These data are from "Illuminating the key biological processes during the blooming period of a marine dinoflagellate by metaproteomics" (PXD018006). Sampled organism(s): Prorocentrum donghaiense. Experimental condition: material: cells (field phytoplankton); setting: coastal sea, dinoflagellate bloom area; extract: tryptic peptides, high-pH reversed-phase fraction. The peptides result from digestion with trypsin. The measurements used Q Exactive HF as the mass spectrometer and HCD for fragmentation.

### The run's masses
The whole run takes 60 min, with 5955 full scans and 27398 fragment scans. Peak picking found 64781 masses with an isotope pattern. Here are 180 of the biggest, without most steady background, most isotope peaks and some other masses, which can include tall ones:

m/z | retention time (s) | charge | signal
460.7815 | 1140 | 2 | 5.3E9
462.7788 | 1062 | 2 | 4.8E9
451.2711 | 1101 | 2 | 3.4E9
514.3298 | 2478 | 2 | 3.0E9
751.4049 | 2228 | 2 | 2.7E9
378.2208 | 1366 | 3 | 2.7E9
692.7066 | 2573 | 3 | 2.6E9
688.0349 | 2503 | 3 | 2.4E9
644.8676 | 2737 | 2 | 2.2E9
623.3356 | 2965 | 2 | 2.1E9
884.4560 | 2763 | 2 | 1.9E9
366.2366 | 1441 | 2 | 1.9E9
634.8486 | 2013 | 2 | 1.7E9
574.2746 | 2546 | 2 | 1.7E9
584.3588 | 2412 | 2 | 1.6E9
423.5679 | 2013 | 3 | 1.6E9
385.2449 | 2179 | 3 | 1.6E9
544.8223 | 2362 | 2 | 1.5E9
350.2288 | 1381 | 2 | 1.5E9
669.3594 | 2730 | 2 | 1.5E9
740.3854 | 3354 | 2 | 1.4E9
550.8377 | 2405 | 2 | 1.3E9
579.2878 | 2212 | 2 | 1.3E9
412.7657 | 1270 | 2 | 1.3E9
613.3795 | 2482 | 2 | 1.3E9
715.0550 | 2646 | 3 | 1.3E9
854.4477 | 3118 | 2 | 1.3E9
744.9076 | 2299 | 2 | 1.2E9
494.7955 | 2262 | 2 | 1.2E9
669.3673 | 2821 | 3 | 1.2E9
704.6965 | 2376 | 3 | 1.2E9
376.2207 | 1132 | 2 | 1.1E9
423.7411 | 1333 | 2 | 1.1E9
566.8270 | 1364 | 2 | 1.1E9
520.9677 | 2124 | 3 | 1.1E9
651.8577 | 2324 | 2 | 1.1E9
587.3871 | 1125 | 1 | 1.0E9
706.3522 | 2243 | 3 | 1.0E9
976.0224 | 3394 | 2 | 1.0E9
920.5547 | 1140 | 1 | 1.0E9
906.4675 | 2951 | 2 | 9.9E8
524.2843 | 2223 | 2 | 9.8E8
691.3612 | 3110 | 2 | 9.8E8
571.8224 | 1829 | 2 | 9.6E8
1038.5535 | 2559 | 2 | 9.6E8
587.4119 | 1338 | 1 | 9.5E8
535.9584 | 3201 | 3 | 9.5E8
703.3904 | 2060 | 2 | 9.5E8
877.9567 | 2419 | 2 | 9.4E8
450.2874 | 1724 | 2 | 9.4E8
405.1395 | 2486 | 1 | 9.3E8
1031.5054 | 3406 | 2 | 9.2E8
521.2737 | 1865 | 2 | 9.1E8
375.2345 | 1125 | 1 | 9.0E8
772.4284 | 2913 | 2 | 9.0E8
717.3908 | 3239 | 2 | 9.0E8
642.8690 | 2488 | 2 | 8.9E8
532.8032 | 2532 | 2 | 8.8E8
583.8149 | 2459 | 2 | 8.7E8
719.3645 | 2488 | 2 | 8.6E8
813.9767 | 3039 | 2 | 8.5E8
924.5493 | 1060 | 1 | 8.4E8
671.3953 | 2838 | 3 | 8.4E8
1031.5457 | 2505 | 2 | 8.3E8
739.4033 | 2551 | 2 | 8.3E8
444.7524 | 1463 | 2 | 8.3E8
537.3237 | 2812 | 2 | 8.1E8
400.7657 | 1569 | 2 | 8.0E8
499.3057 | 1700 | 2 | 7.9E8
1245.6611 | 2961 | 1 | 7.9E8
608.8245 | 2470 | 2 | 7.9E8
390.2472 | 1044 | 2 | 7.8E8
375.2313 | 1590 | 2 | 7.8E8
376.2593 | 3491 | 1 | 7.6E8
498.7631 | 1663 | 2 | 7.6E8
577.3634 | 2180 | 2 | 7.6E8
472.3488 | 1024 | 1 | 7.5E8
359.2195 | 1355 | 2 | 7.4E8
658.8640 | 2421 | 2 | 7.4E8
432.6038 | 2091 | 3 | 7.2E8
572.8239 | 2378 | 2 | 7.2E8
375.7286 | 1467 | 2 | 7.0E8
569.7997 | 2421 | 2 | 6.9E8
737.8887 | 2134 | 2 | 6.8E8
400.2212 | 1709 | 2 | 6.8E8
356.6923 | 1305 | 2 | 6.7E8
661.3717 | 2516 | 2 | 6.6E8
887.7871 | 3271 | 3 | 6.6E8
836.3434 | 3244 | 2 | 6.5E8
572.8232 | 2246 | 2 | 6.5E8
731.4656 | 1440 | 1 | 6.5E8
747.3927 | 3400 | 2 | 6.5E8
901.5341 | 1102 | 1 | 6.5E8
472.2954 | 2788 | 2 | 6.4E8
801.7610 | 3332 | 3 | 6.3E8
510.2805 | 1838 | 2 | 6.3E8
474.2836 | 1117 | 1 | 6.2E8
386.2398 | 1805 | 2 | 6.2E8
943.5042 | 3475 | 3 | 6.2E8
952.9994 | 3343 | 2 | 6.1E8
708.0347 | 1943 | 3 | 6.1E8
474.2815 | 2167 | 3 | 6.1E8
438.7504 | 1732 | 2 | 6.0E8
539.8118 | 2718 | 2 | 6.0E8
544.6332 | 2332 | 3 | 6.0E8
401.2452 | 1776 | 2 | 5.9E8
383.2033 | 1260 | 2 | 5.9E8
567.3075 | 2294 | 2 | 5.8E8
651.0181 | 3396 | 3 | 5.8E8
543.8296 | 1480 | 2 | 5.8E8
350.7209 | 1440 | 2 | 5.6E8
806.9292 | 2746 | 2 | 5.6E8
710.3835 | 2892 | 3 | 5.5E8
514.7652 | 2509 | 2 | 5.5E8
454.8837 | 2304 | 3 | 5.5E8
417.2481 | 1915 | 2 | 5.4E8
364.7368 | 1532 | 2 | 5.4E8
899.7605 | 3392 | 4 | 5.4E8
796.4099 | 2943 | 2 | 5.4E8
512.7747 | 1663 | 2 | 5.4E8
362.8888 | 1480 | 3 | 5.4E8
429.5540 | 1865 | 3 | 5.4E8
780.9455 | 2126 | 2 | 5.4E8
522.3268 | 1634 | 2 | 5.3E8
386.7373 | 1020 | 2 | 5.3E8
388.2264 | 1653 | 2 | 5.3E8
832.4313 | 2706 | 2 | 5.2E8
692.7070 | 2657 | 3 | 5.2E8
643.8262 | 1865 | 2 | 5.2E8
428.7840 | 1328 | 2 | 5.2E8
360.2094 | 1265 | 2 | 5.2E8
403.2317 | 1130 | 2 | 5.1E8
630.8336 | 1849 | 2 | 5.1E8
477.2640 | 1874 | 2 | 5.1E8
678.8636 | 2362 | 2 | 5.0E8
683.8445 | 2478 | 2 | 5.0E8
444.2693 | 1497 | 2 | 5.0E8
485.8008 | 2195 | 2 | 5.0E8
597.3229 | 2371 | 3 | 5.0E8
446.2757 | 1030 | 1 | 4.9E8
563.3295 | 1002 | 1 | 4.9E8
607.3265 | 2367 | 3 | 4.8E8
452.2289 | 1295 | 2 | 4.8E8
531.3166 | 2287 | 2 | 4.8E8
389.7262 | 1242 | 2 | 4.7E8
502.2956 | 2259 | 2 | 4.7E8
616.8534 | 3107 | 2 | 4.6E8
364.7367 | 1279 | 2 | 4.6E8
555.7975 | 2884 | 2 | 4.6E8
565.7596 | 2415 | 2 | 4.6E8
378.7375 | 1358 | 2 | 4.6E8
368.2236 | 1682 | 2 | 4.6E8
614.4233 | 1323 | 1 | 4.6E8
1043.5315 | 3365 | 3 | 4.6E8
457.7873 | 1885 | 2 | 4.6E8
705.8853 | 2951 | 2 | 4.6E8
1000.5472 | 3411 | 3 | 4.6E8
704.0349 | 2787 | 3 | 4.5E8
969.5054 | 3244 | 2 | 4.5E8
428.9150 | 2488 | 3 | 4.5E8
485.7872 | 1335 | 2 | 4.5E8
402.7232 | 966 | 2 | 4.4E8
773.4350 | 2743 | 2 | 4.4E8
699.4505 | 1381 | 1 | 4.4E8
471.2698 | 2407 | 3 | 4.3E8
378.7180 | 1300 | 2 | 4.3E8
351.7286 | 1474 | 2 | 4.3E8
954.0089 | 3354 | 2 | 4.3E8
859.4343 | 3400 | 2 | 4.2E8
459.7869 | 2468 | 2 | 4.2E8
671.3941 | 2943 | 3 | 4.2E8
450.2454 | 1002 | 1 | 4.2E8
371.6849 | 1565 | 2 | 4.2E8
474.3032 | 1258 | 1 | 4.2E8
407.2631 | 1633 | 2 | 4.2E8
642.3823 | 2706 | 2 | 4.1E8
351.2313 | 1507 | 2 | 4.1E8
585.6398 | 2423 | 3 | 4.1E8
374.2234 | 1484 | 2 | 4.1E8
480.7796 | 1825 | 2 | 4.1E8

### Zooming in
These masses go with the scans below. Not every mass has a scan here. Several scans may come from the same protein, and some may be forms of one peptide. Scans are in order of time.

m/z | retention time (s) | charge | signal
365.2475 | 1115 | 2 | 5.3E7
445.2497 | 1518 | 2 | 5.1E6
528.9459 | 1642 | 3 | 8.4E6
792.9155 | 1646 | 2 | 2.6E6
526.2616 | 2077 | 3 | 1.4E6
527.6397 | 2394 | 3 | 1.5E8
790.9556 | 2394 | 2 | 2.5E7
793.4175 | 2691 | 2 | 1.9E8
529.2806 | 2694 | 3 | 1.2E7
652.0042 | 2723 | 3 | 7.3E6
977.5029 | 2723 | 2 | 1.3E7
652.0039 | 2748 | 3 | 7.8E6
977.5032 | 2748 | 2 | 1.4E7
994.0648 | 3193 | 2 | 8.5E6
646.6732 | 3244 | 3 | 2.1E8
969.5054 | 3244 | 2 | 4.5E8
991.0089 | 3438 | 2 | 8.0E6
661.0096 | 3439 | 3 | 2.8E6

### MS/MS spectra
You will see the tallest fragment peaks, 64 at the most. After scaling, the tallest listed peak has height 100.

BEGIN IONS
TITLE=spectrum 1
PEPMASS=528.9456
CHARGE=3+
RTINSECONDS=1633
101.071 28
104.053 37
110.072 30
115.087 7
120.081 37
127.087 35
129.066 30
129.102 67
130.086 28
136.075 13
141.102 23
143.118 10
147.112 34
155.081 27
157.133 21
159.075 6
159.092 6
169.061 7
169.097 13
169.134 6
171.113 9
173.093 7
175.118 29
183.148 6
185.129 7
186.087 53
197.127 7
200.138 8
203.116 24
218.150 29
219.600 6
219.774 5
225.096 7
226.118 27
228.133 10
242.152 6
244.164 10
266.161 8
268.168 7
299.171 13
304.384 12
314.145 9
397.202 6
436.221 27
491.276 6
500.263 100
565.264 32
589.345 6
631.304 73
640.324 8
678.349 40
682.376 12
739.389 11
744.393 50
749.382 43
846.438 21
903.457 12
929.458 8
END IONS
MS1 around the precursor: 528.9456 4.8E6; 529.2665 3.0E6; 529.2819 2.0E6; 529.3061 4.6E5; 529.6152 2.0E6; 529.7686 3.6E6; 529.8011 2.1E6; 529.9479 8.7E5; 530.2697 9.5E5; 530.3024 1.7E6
Candidates, best first: {"KHSVMVGPALESMAK": 0.99}
Protein: Caffeoyl-CoA O-methyltransferase (PCOR1329_LOCUS10927, A0ABN9QDI3, Prorocentrum cordatum)
Annotation: 104.053 [imm M], 110.072 [imm H], 129.102 [y1-H2O], 130.086 [y1-NH3], 147.112 [y1], 200.138 [y2-H2O], 218.150 [y2], 226.118 [internal GPA], 266.161 [b2], 436.221 [y4], 565.264 [y5], 678.349 [y6], 682.376 [b6], 739.389 [b7], 749.382 [y7], 846.438 [y8], 903.457 [y9]

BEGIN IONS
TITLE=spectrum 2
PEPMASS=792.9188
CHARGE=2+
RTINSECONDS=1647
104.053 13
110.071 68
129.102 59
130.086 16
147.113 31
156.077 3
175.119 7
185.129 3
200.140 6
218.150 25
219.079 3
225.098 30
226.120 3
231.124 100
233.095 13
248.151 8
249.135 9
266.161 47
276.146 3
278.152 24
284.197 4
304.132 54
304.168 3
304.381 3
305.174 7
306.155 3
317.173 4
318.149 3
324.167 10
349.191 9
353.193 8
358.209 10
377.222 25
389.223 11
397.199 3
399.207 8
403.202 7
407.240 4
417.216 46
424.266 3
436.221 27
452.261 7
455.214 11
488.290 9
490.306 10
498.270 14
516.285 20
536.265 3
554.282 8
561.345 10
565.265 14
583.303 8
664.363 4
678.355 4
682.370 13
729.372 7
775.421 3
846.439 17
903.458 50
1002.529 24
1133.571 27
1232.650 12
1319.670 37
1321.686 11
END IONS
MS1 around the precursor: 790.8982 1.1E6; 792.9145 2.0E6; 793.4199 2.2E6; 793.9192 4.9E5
The same neutral mass as scan 1, in a different charge state and at about the same time. Recurring here: that scan's b6, y1, y2, y4, y5, y6, y8 and y9.
Candidates, best first: {"KHSVMVGPALESMAK": 0.99}
Protein: Caffeoyl-CoA O-methyltransferase (PCOR1329_LOCUS10927, A0ABN9QDI3, Prorocentrum cordatum)
Annotation: 104.053 [imm M], 110.071 [imm H], 129.102 [y1-H2O], 130.086 [y1-NH3], 147.113 [y1], 185.129 [internal AL], 200.140 [y2-H2O], 218.150 [y2], 219.079 [internal SM], 225.098 [internal HS], 226.120 [internal GPA], 248.151 [b2-H2O], 249.135 [b2-NH3], 266.161 [b2], 306.155 [internal HSV-H2O], 318.149 [internal SVM], 324.167 [internal HSV], 349.191 [y3], 353.193 [b3], 417.216 [internal SVMV], 424.266 [a4], 436.221 [y4], 452.261 [b4], 565.265 [y5], 583.303 [b5], 664.363 [b6-H2O], 678.355 [y6], 682.370 [b6], 846.439 [y8], 903.458 [y9], 1002.529 [y10], 1133.571 [y11], 1232.650 [y12], 1319.670 [y13]

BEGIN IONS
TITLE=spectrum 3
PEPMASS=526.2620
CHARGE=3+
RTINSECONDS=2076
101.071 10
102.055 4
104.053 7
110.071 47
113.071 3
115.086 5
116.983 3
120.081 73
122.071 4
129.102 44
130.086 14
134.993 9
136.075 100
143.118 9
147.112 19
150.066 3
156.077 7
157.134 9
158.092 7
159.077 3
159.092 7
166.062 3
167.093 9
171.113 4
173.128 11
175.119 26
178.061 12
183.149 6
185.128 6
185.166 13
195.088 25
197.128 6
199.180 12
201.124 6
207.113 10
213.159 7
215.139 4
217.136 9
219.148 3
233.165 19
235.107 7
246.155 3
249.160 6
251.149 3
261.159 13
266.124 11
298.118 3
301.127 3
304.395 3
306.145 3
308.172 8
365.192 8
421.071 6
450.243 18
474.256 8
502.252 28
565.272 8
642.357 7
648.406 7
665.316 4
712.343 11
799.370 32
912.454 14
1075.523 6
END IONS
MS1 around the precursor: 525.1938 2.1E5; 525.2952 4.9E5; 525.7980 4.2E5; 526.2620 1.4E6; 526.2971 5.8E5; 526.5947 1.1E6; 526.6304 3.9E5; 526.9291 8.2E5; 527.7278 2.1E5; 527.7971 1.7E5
Candidates, best first: {"GHAVHYLSFDQFR": 0.99}
Protein: Glycylpeptide N-tetradecanoyltransferase (PCOR1329_LOCUS32334, A0ABN9ST24, Prorocentrum cordatum)
Annotation: 101.071 [imm Q], 110.071 [imm H], 120.081 [imm F], 136.075 [imm Y], 143.118 [internal AV-CO], 158.092 [y1-NH3], 167.093 [a2], 171.113 [internal AV], 173.128 [internal LS-CO], 175.119 [y1], 195.088 [b2], 201.124 [internal LS], 207.113 [internal SF-CO], 235.107 [internal SF], 266.124 [b3], 301.127 [internal HY], 308.172 [internal HAV], 365.192 [b4], 450.243 [y3], 474.256 [a5], 502.252 [b5], 565.272 [y4], 665.316 [b6], 712.343 [y5], 799.370 [y6], 912.454 [y7], 1075.523 [y8]

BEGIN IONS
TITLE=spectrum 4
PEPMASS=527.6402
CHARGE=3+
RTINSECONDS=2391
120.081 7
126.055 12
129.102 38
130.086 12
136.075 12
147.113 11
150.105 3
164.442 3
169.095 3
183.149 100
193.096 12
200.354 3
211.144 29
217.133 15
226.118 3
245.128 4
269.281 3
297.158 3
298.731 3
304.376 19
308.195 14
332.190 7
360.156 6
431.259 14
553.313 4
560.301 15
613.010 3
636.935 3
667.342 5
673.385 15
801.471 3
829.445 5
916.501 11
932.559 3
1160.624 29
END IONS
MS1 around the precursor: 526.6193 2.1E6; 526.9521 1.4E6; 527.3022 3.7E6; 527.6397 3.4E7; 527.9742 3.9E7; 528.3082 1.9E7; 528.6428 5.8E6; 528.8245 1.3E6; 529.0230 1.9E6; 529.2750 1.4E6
Candidates, best first: {"IPPIPFDKLEVGQK": 0.99}
Protein: S1 motif domain-containing protein (PCOR1329_LOCUS49238, A0ABN9UK49, Prorocentrum cordatum)
Annotation: 120.081 [imm F], 129.102 [y1-H2O], 130.086 [y1-NH3], 147.113 [y1], 183.149 [a2], 211.144 [b2], 217.133 [internal PF-CO], 245.128 [internal PF], 308.195 [b3], 332.190 [y3], 360.156 [internal PFD], 431.259 [y4], 560.301 [y5], 667.342 [internal PPIPFD], 673.385 [y6], 801.471 [y7], 916.501 [y8], 1160.624 [y10]

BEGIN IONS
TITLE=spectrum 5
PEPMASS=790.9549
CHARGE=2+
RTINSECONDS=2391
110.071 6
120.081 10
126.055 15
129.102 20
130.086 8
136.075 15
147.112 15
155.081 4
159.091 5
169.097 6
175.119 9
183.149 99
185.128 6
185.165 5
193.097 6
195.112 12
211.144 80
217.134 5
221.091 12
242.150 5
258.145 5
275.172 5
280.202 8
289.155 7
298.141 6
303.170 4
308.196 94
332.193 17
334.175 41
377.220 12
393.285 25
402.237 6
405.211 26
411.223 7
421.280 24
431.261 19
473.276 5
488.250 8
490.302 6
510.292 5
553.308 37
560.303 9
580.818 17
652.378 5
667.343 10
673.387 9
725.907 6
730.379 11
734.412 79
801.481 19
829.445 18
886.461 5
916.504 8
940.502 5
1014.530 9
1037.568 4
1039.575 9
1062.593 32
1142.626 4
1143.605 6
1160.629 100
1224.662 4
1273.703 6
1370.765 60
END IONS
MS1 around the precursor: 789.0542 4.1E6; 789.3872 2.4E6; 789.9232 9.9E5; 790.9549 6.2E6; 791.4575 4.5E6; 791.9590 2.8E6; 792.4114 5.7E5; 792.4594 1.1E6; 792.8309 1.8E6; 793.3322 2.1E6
Same neutral mass as scan 4, in a different charge state and at about the same time. Shared peaks include scan 4's y1, y3, y4, y5, y6, y7, y8 and y10.
Candidates, best first: {"IPPIPFDKLEVGQK": 0.99}
Protein: S1 motif domain-containing protein (PCOR1329_LOCUS49238, A0ABN9UK49, Prorocentrum cordatum)
Annotation: 120.081 [imm F], 129.102 [y1-H2O], 130.086 [y1-NH3], 147.112 [y1], 183.149 [a2], 195.112 [internal PP], 211.144 [b2], 258.145 [y2-NH3], 275.172 [y2], 280.202 [a3], 308.196 [b3], 332.193 [y3], 393.285 [a4], 421.280 [b4], 431.261 [y4], 488.250 [internal PFDK], 560.303 [y5], 580.818 [y10++], 667.343 [internal PPIPFD], 673.387 [y6], 730.379 [internal PFDKLE], 734.412 [y13++], 801.481 [y7], 916.504 [y8], 1142.626 [y10-H2O], 1143.605 [y10-NH3], 1160.629 [y10], 1273.703 [y11], 1370.765 [y12]

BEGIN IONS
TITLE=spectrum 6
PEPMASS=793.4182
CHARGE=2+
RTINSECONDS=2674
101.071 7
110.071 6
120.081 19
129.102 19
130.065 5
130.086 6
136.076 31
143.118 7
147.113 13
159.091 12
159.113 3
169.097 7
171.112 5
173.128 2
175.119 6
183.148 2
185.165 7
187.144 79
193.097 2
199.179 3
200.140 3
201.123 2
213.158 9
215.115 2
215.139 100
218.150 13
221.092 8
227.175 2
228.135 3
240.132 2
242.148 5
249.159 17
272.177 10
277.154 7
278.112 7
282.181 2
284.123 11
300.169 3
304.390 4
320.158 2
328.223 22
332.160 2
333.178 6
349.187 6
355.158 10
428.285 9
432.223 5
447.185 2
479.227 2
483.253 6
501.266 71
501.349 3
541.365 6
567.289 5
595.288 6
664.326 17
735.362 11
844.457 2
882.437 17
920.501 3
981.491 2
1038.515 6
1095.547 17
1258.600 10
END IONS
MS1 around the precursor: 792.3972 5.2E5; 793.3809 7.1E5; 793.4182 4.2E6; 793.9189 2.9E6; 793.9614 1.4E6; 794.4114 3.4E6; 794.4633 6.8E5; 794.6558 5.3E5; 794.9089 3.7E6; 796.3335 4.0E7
Candidates, best first: {"TLLYGGVFAYPADAK": 0.99}
Protein: D-fructose-1,6-bisphosphate 1-phosphohydrolase (PCOR1329_LOCUS15408, A0ABN9QVU0, Prorocentrum cordatum)
Annotation: 120.081 [imm F], 129.102 [y1-H2O], 130.086 [y1-NH3], 136.076 [imm Y], 147.113 [y1], 169.097 [internal PA], 187.144 [a2], 193.097 [internal YG-CO], 199.179 [internal LL-CO], 200.140 [y2-H2O], 201.123 [y2-NH3], 215.139 [b2], 218.150 [y2], 221.092 [internal YG], 227.175 [internal LL], 249.159 [internal LY-CO], 277.154 [internal LY], 278.112 [internal YGG], 284.123 [internal PAD], 328.223 [b3], 332.160 [internal AYP], 333.178 [y3], 355.158 [internal PADA], 447.185 [internal YPAD], 479.227 [internal FAYP], 483.253 [y5-H2O], 501.266 [y5], 664.326 [y6], 735.362 [y7], 882.437 [y8], 981.491 [y9], 1038.515 [y10], 1095.547 [y11], 1258.600 [y12]

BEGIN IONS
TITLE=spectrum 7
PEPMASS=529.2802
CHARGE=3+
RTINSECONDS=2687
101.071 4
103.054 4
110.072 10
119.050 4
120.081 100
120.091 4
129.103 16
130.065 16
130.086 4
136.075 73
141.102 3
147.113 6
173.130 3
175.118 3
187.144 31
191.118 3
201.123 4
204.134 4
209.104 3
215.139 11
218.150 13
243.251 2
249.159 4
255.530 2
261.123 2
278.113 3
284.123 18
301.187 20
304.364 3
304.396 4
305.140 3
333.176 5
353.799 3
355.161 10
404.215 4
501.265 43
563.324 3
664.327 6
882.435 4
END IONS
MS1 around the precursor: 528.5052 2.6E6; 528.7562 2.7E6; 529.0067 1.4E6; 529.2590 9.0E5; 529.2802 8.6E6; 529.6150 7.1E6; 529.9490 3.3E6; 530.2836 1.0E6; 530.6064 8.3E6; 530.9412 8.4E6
The same neutral mass as scan 6, in a different charge state and at about the same time. The peaks in common include scan 6's b2, y1, y2, y3, y5, y6 and y8.
Candidates, best first: {"TLLYGGVFAYPADAK": 0.99}
Protein: D-fructose-1,6-bisphosphate 1-phosphohydrolase (PCOR1329_LOCUS15408, A0ABN9QVU0, Prorocentrum cordatum)
Annotation: 120.081 [imm F], 129.103 [y1-H2O], 130.086 [y1-NH3], 136.075 [imm Y], 147.113 [y1], 187.144 [a2], 201.123 [y2-NH3], 215.139 [b2], 218.150 [y2], 261.123 [internal YP], 278.113 [internal YGG], 284.123 [internal PAD], 333.176 [y3], 355.161 [internal PADA], 404.215 [y4], 501.265 [y5], 664.327 [y6], 882.435 [y8]

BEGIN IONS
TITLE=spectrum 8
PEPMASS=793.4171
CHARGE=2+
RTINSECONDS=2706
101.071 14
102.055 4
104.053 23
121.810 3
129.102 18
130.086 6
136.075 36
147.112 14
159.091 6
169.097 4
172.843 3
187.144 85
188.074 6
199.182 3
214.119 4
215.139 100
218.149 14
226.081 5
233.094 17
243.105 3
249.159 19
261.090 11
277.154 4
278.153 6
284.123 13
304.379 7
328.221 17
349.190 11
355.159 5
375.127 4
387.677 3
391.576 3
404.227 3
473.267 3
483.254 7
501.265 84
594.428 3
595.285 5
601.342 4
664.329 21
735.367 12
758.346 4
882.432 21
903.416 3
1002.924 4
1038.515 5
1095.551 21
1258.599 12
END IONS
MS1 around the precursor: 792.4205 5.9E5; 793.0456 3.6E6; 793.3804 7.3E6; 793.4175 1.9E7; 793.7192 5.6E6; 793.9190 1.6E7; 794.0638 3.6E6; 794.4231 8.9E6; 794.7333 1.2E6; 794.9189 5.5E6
The same neutral mass as scan 7, in a different charge state and at about the same time. Recurring here: that scan's b2, y1, y2, y5, y6 and y8.
Candidates, best first: {"TLLYGGVFAYPADAK": 0.99}
Protein: D-fructose-1,6-bisphosphate 1-phosphohydrolase (PCOR1329_LOCUS15408, A0ABN9QVU0, Prorocentrum cordatum)
Annotation: 129.102 [y1-H2O], 130.086 [y1-NH3], 136.075 [imm Y], 147.112 [y1], 169.097 [internal PA], 187.144 [a2], 214.119 [internal GGV], 215.139 [b2], 218.149 [y2], 249.159 [internal LY-CO], 277.154 [internal LY], 284.123 [internal PAD], 328.221 [b3], 355.159 [internal PADA], 473.267 [b4-H2O], 483.254 [y5-H2O], 501.265 [y5], 664.329 [y6], 735.367 [y7], 882.432 [y8], 1038.515 [y10], 1095.551 [y11], 1258.599 [y12]

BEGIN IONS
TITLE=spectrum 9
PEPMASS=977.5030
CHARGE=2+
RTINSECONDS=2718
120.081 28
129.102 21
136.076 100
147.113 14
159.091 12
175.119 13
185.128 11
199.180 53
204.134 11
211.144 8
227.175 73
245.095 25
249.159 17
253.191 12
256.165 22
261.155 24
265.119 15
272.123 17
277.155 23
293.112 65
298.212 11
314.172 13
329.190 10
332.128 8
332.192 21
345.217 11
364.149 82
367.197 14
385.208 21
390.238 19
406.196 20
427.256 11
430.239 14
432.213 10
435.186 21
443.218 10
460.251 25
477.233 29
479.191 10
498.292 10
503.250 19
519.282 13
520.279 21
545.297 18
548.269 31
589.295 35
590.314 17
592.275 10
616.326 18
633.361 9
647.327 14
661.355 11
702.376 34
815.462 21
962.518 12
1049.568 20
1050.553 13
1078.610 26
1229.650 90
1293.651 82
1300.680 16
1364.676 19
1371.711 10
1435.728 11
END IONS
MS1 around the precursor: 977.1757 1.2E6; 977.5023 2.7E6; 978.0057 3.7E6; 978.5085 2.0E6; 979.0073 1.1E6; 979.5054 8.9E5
Candidates, best first: {"LLYEAAPM[Oxidation]SFLLEQAGGK": 0.99}
Protein: D-fructose-1,6-bisphosphate 1-phosphohydrolase (PCOR1329_LOCUS15408, A0ABN9QVU0, Prorocentrum cordatum)
Annotation: 120.081 [imm F], 129.102 [y1-H2O], 136.076 [imm Y], 147.113 [y1], 199.180 [a2], 204.134 [y2], 227.175 [b2], 245.095 [internal PM[Oxidation]], 249.159 [internal LY-CO], 261.155 [y3], 265.119 [internal YE-CO], 272.123 [internal EAA], 277.155 [internal LY], 293.112 [internal YE], 332.128 [internal PM[Oxidation]S], 332.192 [y4], 364.149 [internal YEA], 390.238 [b3], 406.196 [internal LYE], 435.186 [internal YEAA], 460.251 [y5], 477.233 [internal LYEA], 519.282 [b4], 589.295 [y6], 590.314 [b5], 592.275 [internal PM[Oxidation]SFL], 633.361 [a6], 647.327 [y12++], 661.355 [b6], 702.376 [y7], 815.462 [y8], 1049.568 [y10], 1229.650 [y12-CH4SO], 1293.651 [y12], 1300.680 [y13-CH4SO], 1364.676 [y13], 1435.728 [y14]

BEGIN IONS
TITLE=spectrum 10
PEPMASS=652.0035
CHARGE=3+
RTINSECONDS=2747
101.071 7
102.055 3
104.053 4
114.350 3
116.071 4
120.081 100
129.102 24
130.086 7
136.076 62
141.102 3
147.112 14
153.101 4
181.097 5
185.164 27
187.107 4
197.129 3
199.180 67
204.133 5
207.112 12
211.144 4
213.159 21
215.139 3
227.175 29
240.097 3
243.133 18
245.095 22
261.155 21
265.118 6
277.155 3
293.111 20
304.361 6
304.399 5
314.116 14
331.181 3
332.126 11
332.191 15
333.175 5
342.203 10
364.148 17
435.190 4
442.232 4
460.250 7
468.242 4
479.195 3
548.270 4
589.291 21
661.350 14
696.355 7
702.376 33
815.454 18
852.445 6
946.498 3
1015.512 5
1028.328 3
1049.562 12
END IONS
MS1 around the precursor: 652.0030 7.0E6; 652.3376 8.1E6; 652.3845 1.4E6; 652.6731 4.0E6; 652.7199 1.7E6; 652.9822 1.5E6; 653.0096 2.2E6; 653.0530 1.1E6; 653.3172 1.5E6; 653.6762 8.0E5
Same neutral mass as scan 9, in a different charge state and at about the same time. The peaks in common include scan 9's y2, y3, y4, y5, y6, y7, y8 and y10.
Candidates, best first: {"LLYEAAPM[Oxidation]SFLLEQAGGK": 0.99}
Protein: D-fructose-1,6-bisphosphate 1-phosphohydrolase (PCOR1329_LOCUS15408, A0ABN9QVU0, Prorocentrum cordatum)
Annotation: 101.071 [imm Q], 102.055 [imm E], 104.053 [imm M], 120.081 [imm F], 129.102 [y1-H2O], 130.086 [y1-NH3], 136.076 [imm Y], 147.112 [y1], 187.107 [y2-NH3], 199.180 [a2], 204.133 [y2], 215.139 [internal LE-CO], 227.175 [b2], 243.133 [internal LE], 245.095 [internal PM[Oxidation]], 261.155 [y3], 265.118 [internal YE-CO], 277.155 [internal LY], 293.111 [internal YE], 314.116 [internal PM[Oxidation]S-H2O], 332.126 [internal PM[Oxidation]S], 332.191 [y4], 364.148 [internal YEA], 460.250 [y5], 479.195 [internal PM[Oxidation]SF], 589.291 [y6], 661.350 [b6], 702.376 [y7], 815.454 [y8], 1049.562 [y10]

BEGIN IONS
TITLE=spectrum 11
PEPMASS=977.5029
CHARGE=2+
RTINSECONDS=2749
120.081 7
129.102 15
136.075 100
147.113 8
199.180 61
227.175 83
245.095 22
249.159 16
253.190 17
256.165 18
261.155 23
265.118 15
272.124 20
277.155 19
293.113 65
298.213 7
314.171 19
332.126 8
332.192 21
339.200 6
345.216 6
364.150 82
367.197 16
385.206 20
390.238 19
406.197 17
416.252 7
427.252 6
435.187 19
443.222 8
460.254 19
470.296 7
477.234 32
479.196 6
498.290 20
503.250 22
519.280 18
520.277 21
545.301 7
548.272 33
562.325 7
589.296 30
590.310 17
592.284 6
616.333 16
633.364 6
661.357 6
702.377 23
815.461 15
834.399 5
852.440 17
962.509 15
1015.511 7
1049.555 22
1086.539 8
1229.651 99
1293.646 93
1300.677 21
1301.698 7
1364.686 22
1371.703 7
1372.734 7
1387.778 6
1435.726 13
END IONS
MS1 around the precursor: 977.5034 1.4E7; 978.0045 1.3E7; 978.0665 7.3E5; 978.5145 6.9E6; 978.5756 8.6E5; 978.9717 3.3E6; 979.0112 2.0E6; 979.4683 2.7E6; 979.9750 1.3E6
The same precursor as scan 9. Recurring here: that scan's y5, y6, y7, y8, y10, y12, y13 and y14.
Candidates, best first: {"LLYEAAPM[Oxidation]SFLLEQAGGK": 0.99}
Protein: D-fructose-1,6-bisphosphate 1-phosphohydrolase (PCOR1329_LOCUS15408, A0ABN9QVU0, Prorocentrum cordatum)
Annotation: 120.081 [imm F], 129.102 [y1-H2O], 136.075 [imm Y], 147.113 [y1], 199.180 [a2], 227.175 [b2], 245.095 [internal PM[Oxidation]], 249.159 [internal LY-CO], 261.155 [y3], 265.118 [internal YE-CO], 272.124 [internal EAA], 277.155 [internal LY], 293.113 [internal YE], 332.126 [internal PM[Oxidation]S], 332.192 [y4], 364.150 [internal YEA], 390.238 [b3], 406.197 [internal LYE], 435.187 [internal YEAA], 443.222 [y5-NH3], 460.254 [y5], 477.234 [internal LYEA], 479.196 [internal PM[Oxidation]SF], 519.280 [b4], 589.296 [y6], 592.284 [internal PM[Oxidation]SFL], 633.364 [a6], 661.357 [b6], 702.377 [y7], 815.461 [y8], 1049.555 [y10], 1229.651 [y12-CH4SO], 1293.646 [y12], 1364.686 [y13], 1435.726 [y14]

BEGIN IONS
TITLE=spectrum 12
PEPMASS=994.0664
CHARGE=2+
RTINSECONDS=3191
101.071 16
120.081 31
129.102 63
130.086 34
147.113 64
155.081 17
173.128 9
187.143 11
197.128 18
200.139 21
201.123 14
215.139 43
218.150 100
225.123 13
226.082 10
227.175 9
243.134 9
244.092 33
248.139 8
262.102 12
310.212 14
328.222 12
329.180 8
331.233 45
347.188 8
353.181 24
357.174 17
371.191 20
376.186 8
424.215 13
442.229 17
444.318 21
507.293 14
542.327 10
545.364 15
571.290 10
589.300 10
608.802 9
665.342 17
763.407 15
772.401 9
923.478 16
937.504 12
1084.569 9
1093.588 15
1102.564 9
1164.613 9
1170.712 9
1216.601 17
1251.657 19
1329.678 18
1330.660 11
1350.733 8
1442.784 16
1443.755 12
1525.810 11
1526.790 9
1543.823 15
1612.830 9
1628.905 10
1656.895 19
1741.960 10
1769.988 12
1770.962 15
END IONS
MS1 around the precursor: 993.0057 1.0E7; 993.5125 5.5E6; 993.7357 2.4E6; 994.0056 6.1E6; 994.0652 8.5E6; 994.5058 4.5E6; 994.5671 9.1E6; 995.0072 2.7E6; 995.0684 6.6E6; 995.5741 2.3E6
Candidates, best first: {"EIQAFLDRENLLTLIAK": 0.99}
Protein: a variant or close relative of Flavodoxin-like domain-containing protein (PCOR1329_LOCUS27007, A0ABN9S7V0, Prorocentrum cordatum)
Annotation: 101.071 [imm Q], 120.081 [imm F], 129.102 [y1-H2O], 130.086 [y1-NH3], 147.113 [y1], 200.139 [y2-H2O], 201.123 [y2-NH3], 215.139 [a2], 218.150 [y2], 225.123 [b2-H2O], 226.082 [internal EN-H2O], 227.175 [internal LL], 243.134 [b2], 244.092 [internal EN], 310.212 [internal LLT-H2O], 328.222 [internal LLT], 331.233 [y3], 353.181 [b3-H2O], 357.174 [internal ENL], 371.191 [b3], 376.186 [internal FLD], 424.215 [b4-H2O], 442.229 [b4], 444.318 [y4], 545.364 [y5], 571.290 [b5-H2O], 589.300 [b5], 608.802 [b10++], 665.342 [b11++], 763.407 [b13-H2O++], 772.401 [b13++], 1102.564 [b9], 1170.712 [y10], 1216.601 [b10], 1329.678 [b11], 1525.810 [b13-H2O], 1526.790 [b13-NH3], 1543.823 [b13], 1628.905 [a14], 1656.895 [b14], 1769.988 [b15]

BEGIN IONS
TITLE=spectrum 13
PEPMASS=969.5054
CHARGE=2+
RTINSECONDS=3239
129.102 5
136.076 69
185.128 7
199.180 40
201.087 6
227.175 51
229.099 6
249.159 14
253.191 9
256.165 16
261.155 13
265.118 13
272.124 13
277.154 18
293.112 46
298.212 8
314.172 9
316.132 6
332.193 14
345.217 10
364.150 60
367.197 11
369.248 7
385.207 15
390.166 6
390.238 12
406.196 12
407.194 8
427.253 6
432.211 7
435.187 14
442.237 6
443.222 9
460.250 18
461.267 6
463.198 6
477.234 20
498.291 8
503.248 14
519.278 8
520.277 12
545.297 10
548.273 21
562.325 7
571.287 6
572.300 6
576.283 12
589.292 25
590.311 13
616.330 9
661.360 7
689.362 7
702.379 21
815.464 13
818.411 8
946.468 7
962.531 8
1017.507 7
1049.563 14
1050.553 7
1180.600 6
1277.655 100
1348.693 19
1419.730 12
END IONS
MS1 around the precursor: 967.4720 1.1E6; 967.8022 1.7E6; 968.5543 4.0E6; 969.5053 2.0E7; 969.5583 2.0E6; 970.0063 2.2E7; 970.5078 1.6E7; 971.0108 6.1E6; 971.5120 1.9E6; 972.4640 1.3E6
Compared with scan 10, the neutral mass is about 15.99 Da lighter. Recurring here: that scan's b6, y3, y4, y5, y6, y7, y8 and y10.
Candidates, best first: {"LLYEAAPMSFLLEQAGGK": 0.99}
Protein: D-fructose-1,6-bisphosphate 1-phosphohydrolase (PCOR1329_LOCUS15408, A0ABN9QVU0, Prorocentrum cordatum)
Annotation: 129.102 [y1-H2O], 136.076 [imm Y], 199.180 [a2], 201.087 [internal EA], 227.175 [b2], 229.099 [internal PM], 249.159 [internal LY-CO], 261.155 [y3], 265.118 [internal YE-CO], 272.124 [internal EAA], 277.154 [internal LY], 293.112 [internal YE], 316.132 [internal PMS], 332.193 [y4], 364.150 [internal YEA], 390.238 [b3], 406.196 [internal LYE], 435.187 [internal YEAA], 443.222 [y5-NH3], 460.250 [y5], 463.198 [internal PMSF], 477.234 [internal LYEA], 519.278 [b4], 571.287 [y6-H2O], 576.283 [internal PMSFL], 589.292 [y6], 661.360 [b6], 702.379 [y7], 815.464 [y8], 962.531 [y9], 1049.563 [y10], 1180.600 [y11], 1277.655 [y12], 1348.693 [y13], 1419.730 [y14]

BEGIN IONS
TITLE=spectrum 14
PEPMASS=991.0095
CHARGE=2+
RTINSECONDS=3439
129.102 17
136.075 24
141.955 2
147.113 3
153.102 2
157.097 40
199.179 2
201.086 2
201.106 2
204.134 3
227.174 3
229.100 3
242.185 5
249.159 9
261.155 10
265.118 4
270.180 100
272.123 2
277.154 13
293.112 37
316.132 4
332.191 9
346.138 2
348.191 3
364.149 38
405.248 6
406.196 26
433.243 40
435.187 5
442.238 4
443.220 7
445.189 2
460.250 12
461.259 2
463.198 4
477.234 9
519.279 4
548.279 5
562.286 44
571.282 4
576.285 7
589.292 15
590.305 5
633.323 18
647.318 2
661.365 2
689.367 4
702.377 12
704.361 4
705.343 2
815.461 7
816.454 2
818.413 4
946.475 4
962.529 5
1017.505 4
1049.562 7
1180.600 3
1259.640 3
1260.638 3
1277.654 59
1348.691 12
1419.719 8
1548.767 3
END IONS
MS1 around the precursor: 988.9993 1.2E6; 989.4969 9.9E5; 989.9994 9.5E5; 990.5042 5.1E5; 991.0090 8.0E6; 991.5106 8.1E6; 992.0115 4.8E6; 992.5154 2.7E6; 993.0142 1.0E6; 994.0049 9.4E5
Against scan 13, the neutral mass is about 43.01 Da heavier. Shared peaks include that scan's y7, y8, y9, y10, y11, y12, y13 and y14. Moved by the same mass: that scan's b2 to 270.180, b3 to 433.243, b4 to 562.286, b6 to 704.361.
Candidates, best first: {"[Carbamyl]-LLYEAAPMSFLLEQAGGK": 0.90}
Protein: D-fructose-1,6-bisphosphate 1-phosphohydrolase (PCOR1329_LOCUS15408, A0ABN9QVU0, Prorocentrum cordatum)
Annotation: 129.102 [a1], 136.075 [imm Y], 147.113 [y1], 157.097 [b1], 199.179 [internal LL-CO], 201.086 [internal EA], 201.106 [internal PM-CO], 204.134 [y2], 227.174 [internal LL], 229.100 [internal PM], 242.185 [a2], 249.159 [internal LY-CO], 261.155 [y3], 265.118 [internal YE-CO], 270.180 [b2], 272.123 [internal EAA], 277.154 [internal LY], 293.112 [internal YE], 316.132 [internal PMS], 332.191 [y4], 346.138 [internal YEA-H2O], 348.191 [internal SFL], 364.149 [internal YEA], 405.248 [a3], 406.196 [internal LYE], 433.243 [b3], 435.187 [internal YEAA], 443.220 [y5-NH3], 460.250 [y5], 463.198 [internal PMSF], 477.234 [internal LYEA], 562.286 [b4], 571.282 [y6-H2O], 576.285 [internal PMSFL], 589.292 [y6], 633.323 [b5], 689.367 [internal PMSFLL], 702.377 [y7], 704.361 [b6], 815.461 [y8], 962.529 [y9], 1049.562 [y10], 1180.600 [y11], 1259.640 [y12-H2O], 1260.638 [y12-NH3], 1277.654 [y12], 1348.691 [y13], 1419.719 [y14], 1548.767 [y15]

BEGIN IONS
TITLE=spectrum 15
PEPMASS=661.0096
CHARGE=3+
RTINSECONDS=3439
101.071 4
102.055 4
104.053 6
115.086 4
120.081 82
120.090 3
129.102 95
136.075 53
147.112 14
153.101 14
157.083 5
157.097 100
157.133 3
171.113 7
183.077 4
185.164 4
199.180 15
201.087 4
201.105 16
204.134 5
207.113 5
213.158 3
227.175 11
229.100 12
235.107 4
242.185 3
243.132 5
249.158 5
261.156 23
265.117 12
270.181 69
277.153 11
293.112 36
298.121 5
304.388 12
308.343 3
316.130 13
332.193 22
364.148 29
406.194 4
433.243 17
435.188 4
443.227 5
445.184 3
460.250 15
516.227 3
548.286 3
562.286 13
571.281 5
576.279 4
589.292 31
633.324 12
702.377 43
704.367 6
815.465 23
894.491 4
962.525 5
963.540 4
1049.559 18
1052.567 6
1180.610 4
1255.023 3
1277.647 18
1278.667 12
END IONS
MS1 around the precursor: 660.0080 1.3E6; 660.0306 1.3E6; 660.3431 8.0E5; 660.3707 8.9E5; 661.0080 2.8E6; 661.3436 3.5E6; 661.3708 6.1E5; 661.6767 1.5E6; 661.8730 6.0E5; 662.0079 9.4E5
Same neutral mass as scan 14, in a different charge state and at about the same time. Recurring here: scan 14's y5, y6, y7, y8, y9, y10, y11 and y12.
Candidates, best first: {"[Carbamyl]-LLYEAAPMSFLLEQAGGK": 0.90}
Protein: D-fructose-1,6-bisphosphate 1-phosphohydrolase (PCOR1329_LOCUS15408, A0ABN9QVU0, Prorocentrum cordatum)
Annotation: 101.071 [imm Q], 102.055 [imm E], 104.053 [imm M], 120.081 [imm F], 129.102 [a1], 136.075 [imm Y], 147.112 [y1], 157.097 [b1], 183.077 [internal EA-H2O], 199.180 [internal LL-CO], 201.087 [internal EA], 201.105 [internal PM-CO], 204.134 [y2], 207.113 [internal SF-CO], 227.175 [internal LL], 229.100 [internal PM], 235.107 [internal SF], 242.185 [a2], 243.132 [internal LE], 249.158 [internal LY-CO], 261.156 [y3], 265.117 [internal YE-CO], 270.181 [b2], 277.153 [internal LY], 293.112 [internal YE], 298.121 [internal PMS-H2O], 316.130 [internal PMS], 332.193 [y4], 364.148 [internal YEA], 406.194 [internal LYE], 433.243 [b3], 435.188 [internal YEAA], 443.227 [y5-NH3], 460.250 [y5], 562.286 [b4], 571.281 [y6-H2O], 589.292 [y6], 633.324 [b5], 702.377 [y7], 704.367 [b6], 815.465 [y8], 962.525 [y9], 1049.559 [y10], 1180.610 [y11], 1277.647 [y12]

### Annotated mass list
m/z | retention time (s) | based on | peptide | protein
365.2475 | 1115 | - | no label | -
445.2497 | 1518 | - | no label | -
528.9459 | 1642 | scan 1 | KHSVMVGPALESMAK | Caffeoyl-CoA O-methyltransferase (A0ABN9QDI3)
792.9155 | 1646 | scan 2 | KHSVMVGPALESMAK | Caffeoyl-CoA O-methyltransferase (A0ABN9QDI3)
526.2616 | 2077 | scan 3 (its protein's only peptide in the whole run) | GHAVHYLSFDQFR | Glycylpeptide N-tetradecanoyltransferase (A0ABN9ST24) (rests on one peptide)
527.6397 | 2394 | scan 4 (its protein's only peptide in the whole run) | IPPIPFDKLEVGQK | S1 motif domain-containing protein (A0ABN9UK49) (rests on one peptide)
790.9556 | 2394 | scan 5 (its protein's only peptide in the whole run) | IPPIPFDKLEVGQK | S1 motif domain-containing protein (A0ABN9UK49) (rests on one peptide)
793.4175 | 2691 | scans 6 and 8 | TLLYGGVFAYPADAK | D-fructose-1,6-bisphosphate 1-phosphohydrolase (A0ABN9QVU0)
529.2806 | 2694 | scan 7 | TLLYGGVFAYPADAK | D-fructose-1,6-bisphosphate 1-phosphohydrolase (A0ABN9QVU0)
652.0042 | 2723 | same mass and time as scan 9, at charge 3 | LLYEAAPM[Oxidation]SFLLEQAGGK | D-fructose-1,6-bisphosphate 1-phosphohydrolase (A0ABN9QVU0)
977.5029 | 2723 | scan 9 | LLYEAAPM[Oxidation]SFLLEQAGGK | D-fructose-1,6-bisphosphate 1-phosphohydrolase (A0ABN9QVU0)
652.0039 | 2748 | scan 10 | LLYEAAPM[Oxidation]SFLLEQAGGK | D-fructose-1,6-bisphosphate 1-phosphohydrolase (A0ABN9QVU0)
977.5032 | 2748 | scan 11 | LLYEAAPM[Oxidation]SFLLEQAGGK | D-fructose-1,6-bisphosphate 1-phosphohydrolase (A0ABN9QVU0)
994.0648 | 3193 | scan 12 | EIQAFLDRENLLTLIAK | a variant or close relative of Flavodoxin-like domain-containing protein (A0ABN9S7V0)
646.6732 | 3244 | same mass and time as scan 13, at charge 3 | LLYEAAPMSFLLEQAGGK | D-fructose-1,6-bisphosphate 1-phosphohydrolase (A0ABN9QVU0)
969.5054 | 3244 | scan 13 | LLYEAAPMSFLLEQAGGK | D-fructose-1,6-bisphosphate 1-phosphohydrolase (A0ABN9QVU0)
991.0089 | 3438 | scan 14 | [Carbamyl]-LLYEAAPMSFLLEQAGGK | D-fructose-1,6-bisphosphate 1-phosphohydrolase (A0ABN9QVU0)
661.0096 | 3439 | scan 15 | [Carbamyl]-LLYEAAPMSFLLEQAGGK | D-fructose-1,6-bisphosphate 1-phosphohydrolase (A0ABN9QVU0)

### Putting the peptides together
- Scans 6, 7, 8, 9, 10, 11, 13, 14 and 15: 2 peptides of D-fructose-1,6-bisphosphate 1-phosphohydrolase (PCOR1329_LOCUS15408, A0ABN9QVU0, Prorocentrum cordatum). These scans cover residues 34-48 and 56-73 of its 131 residues.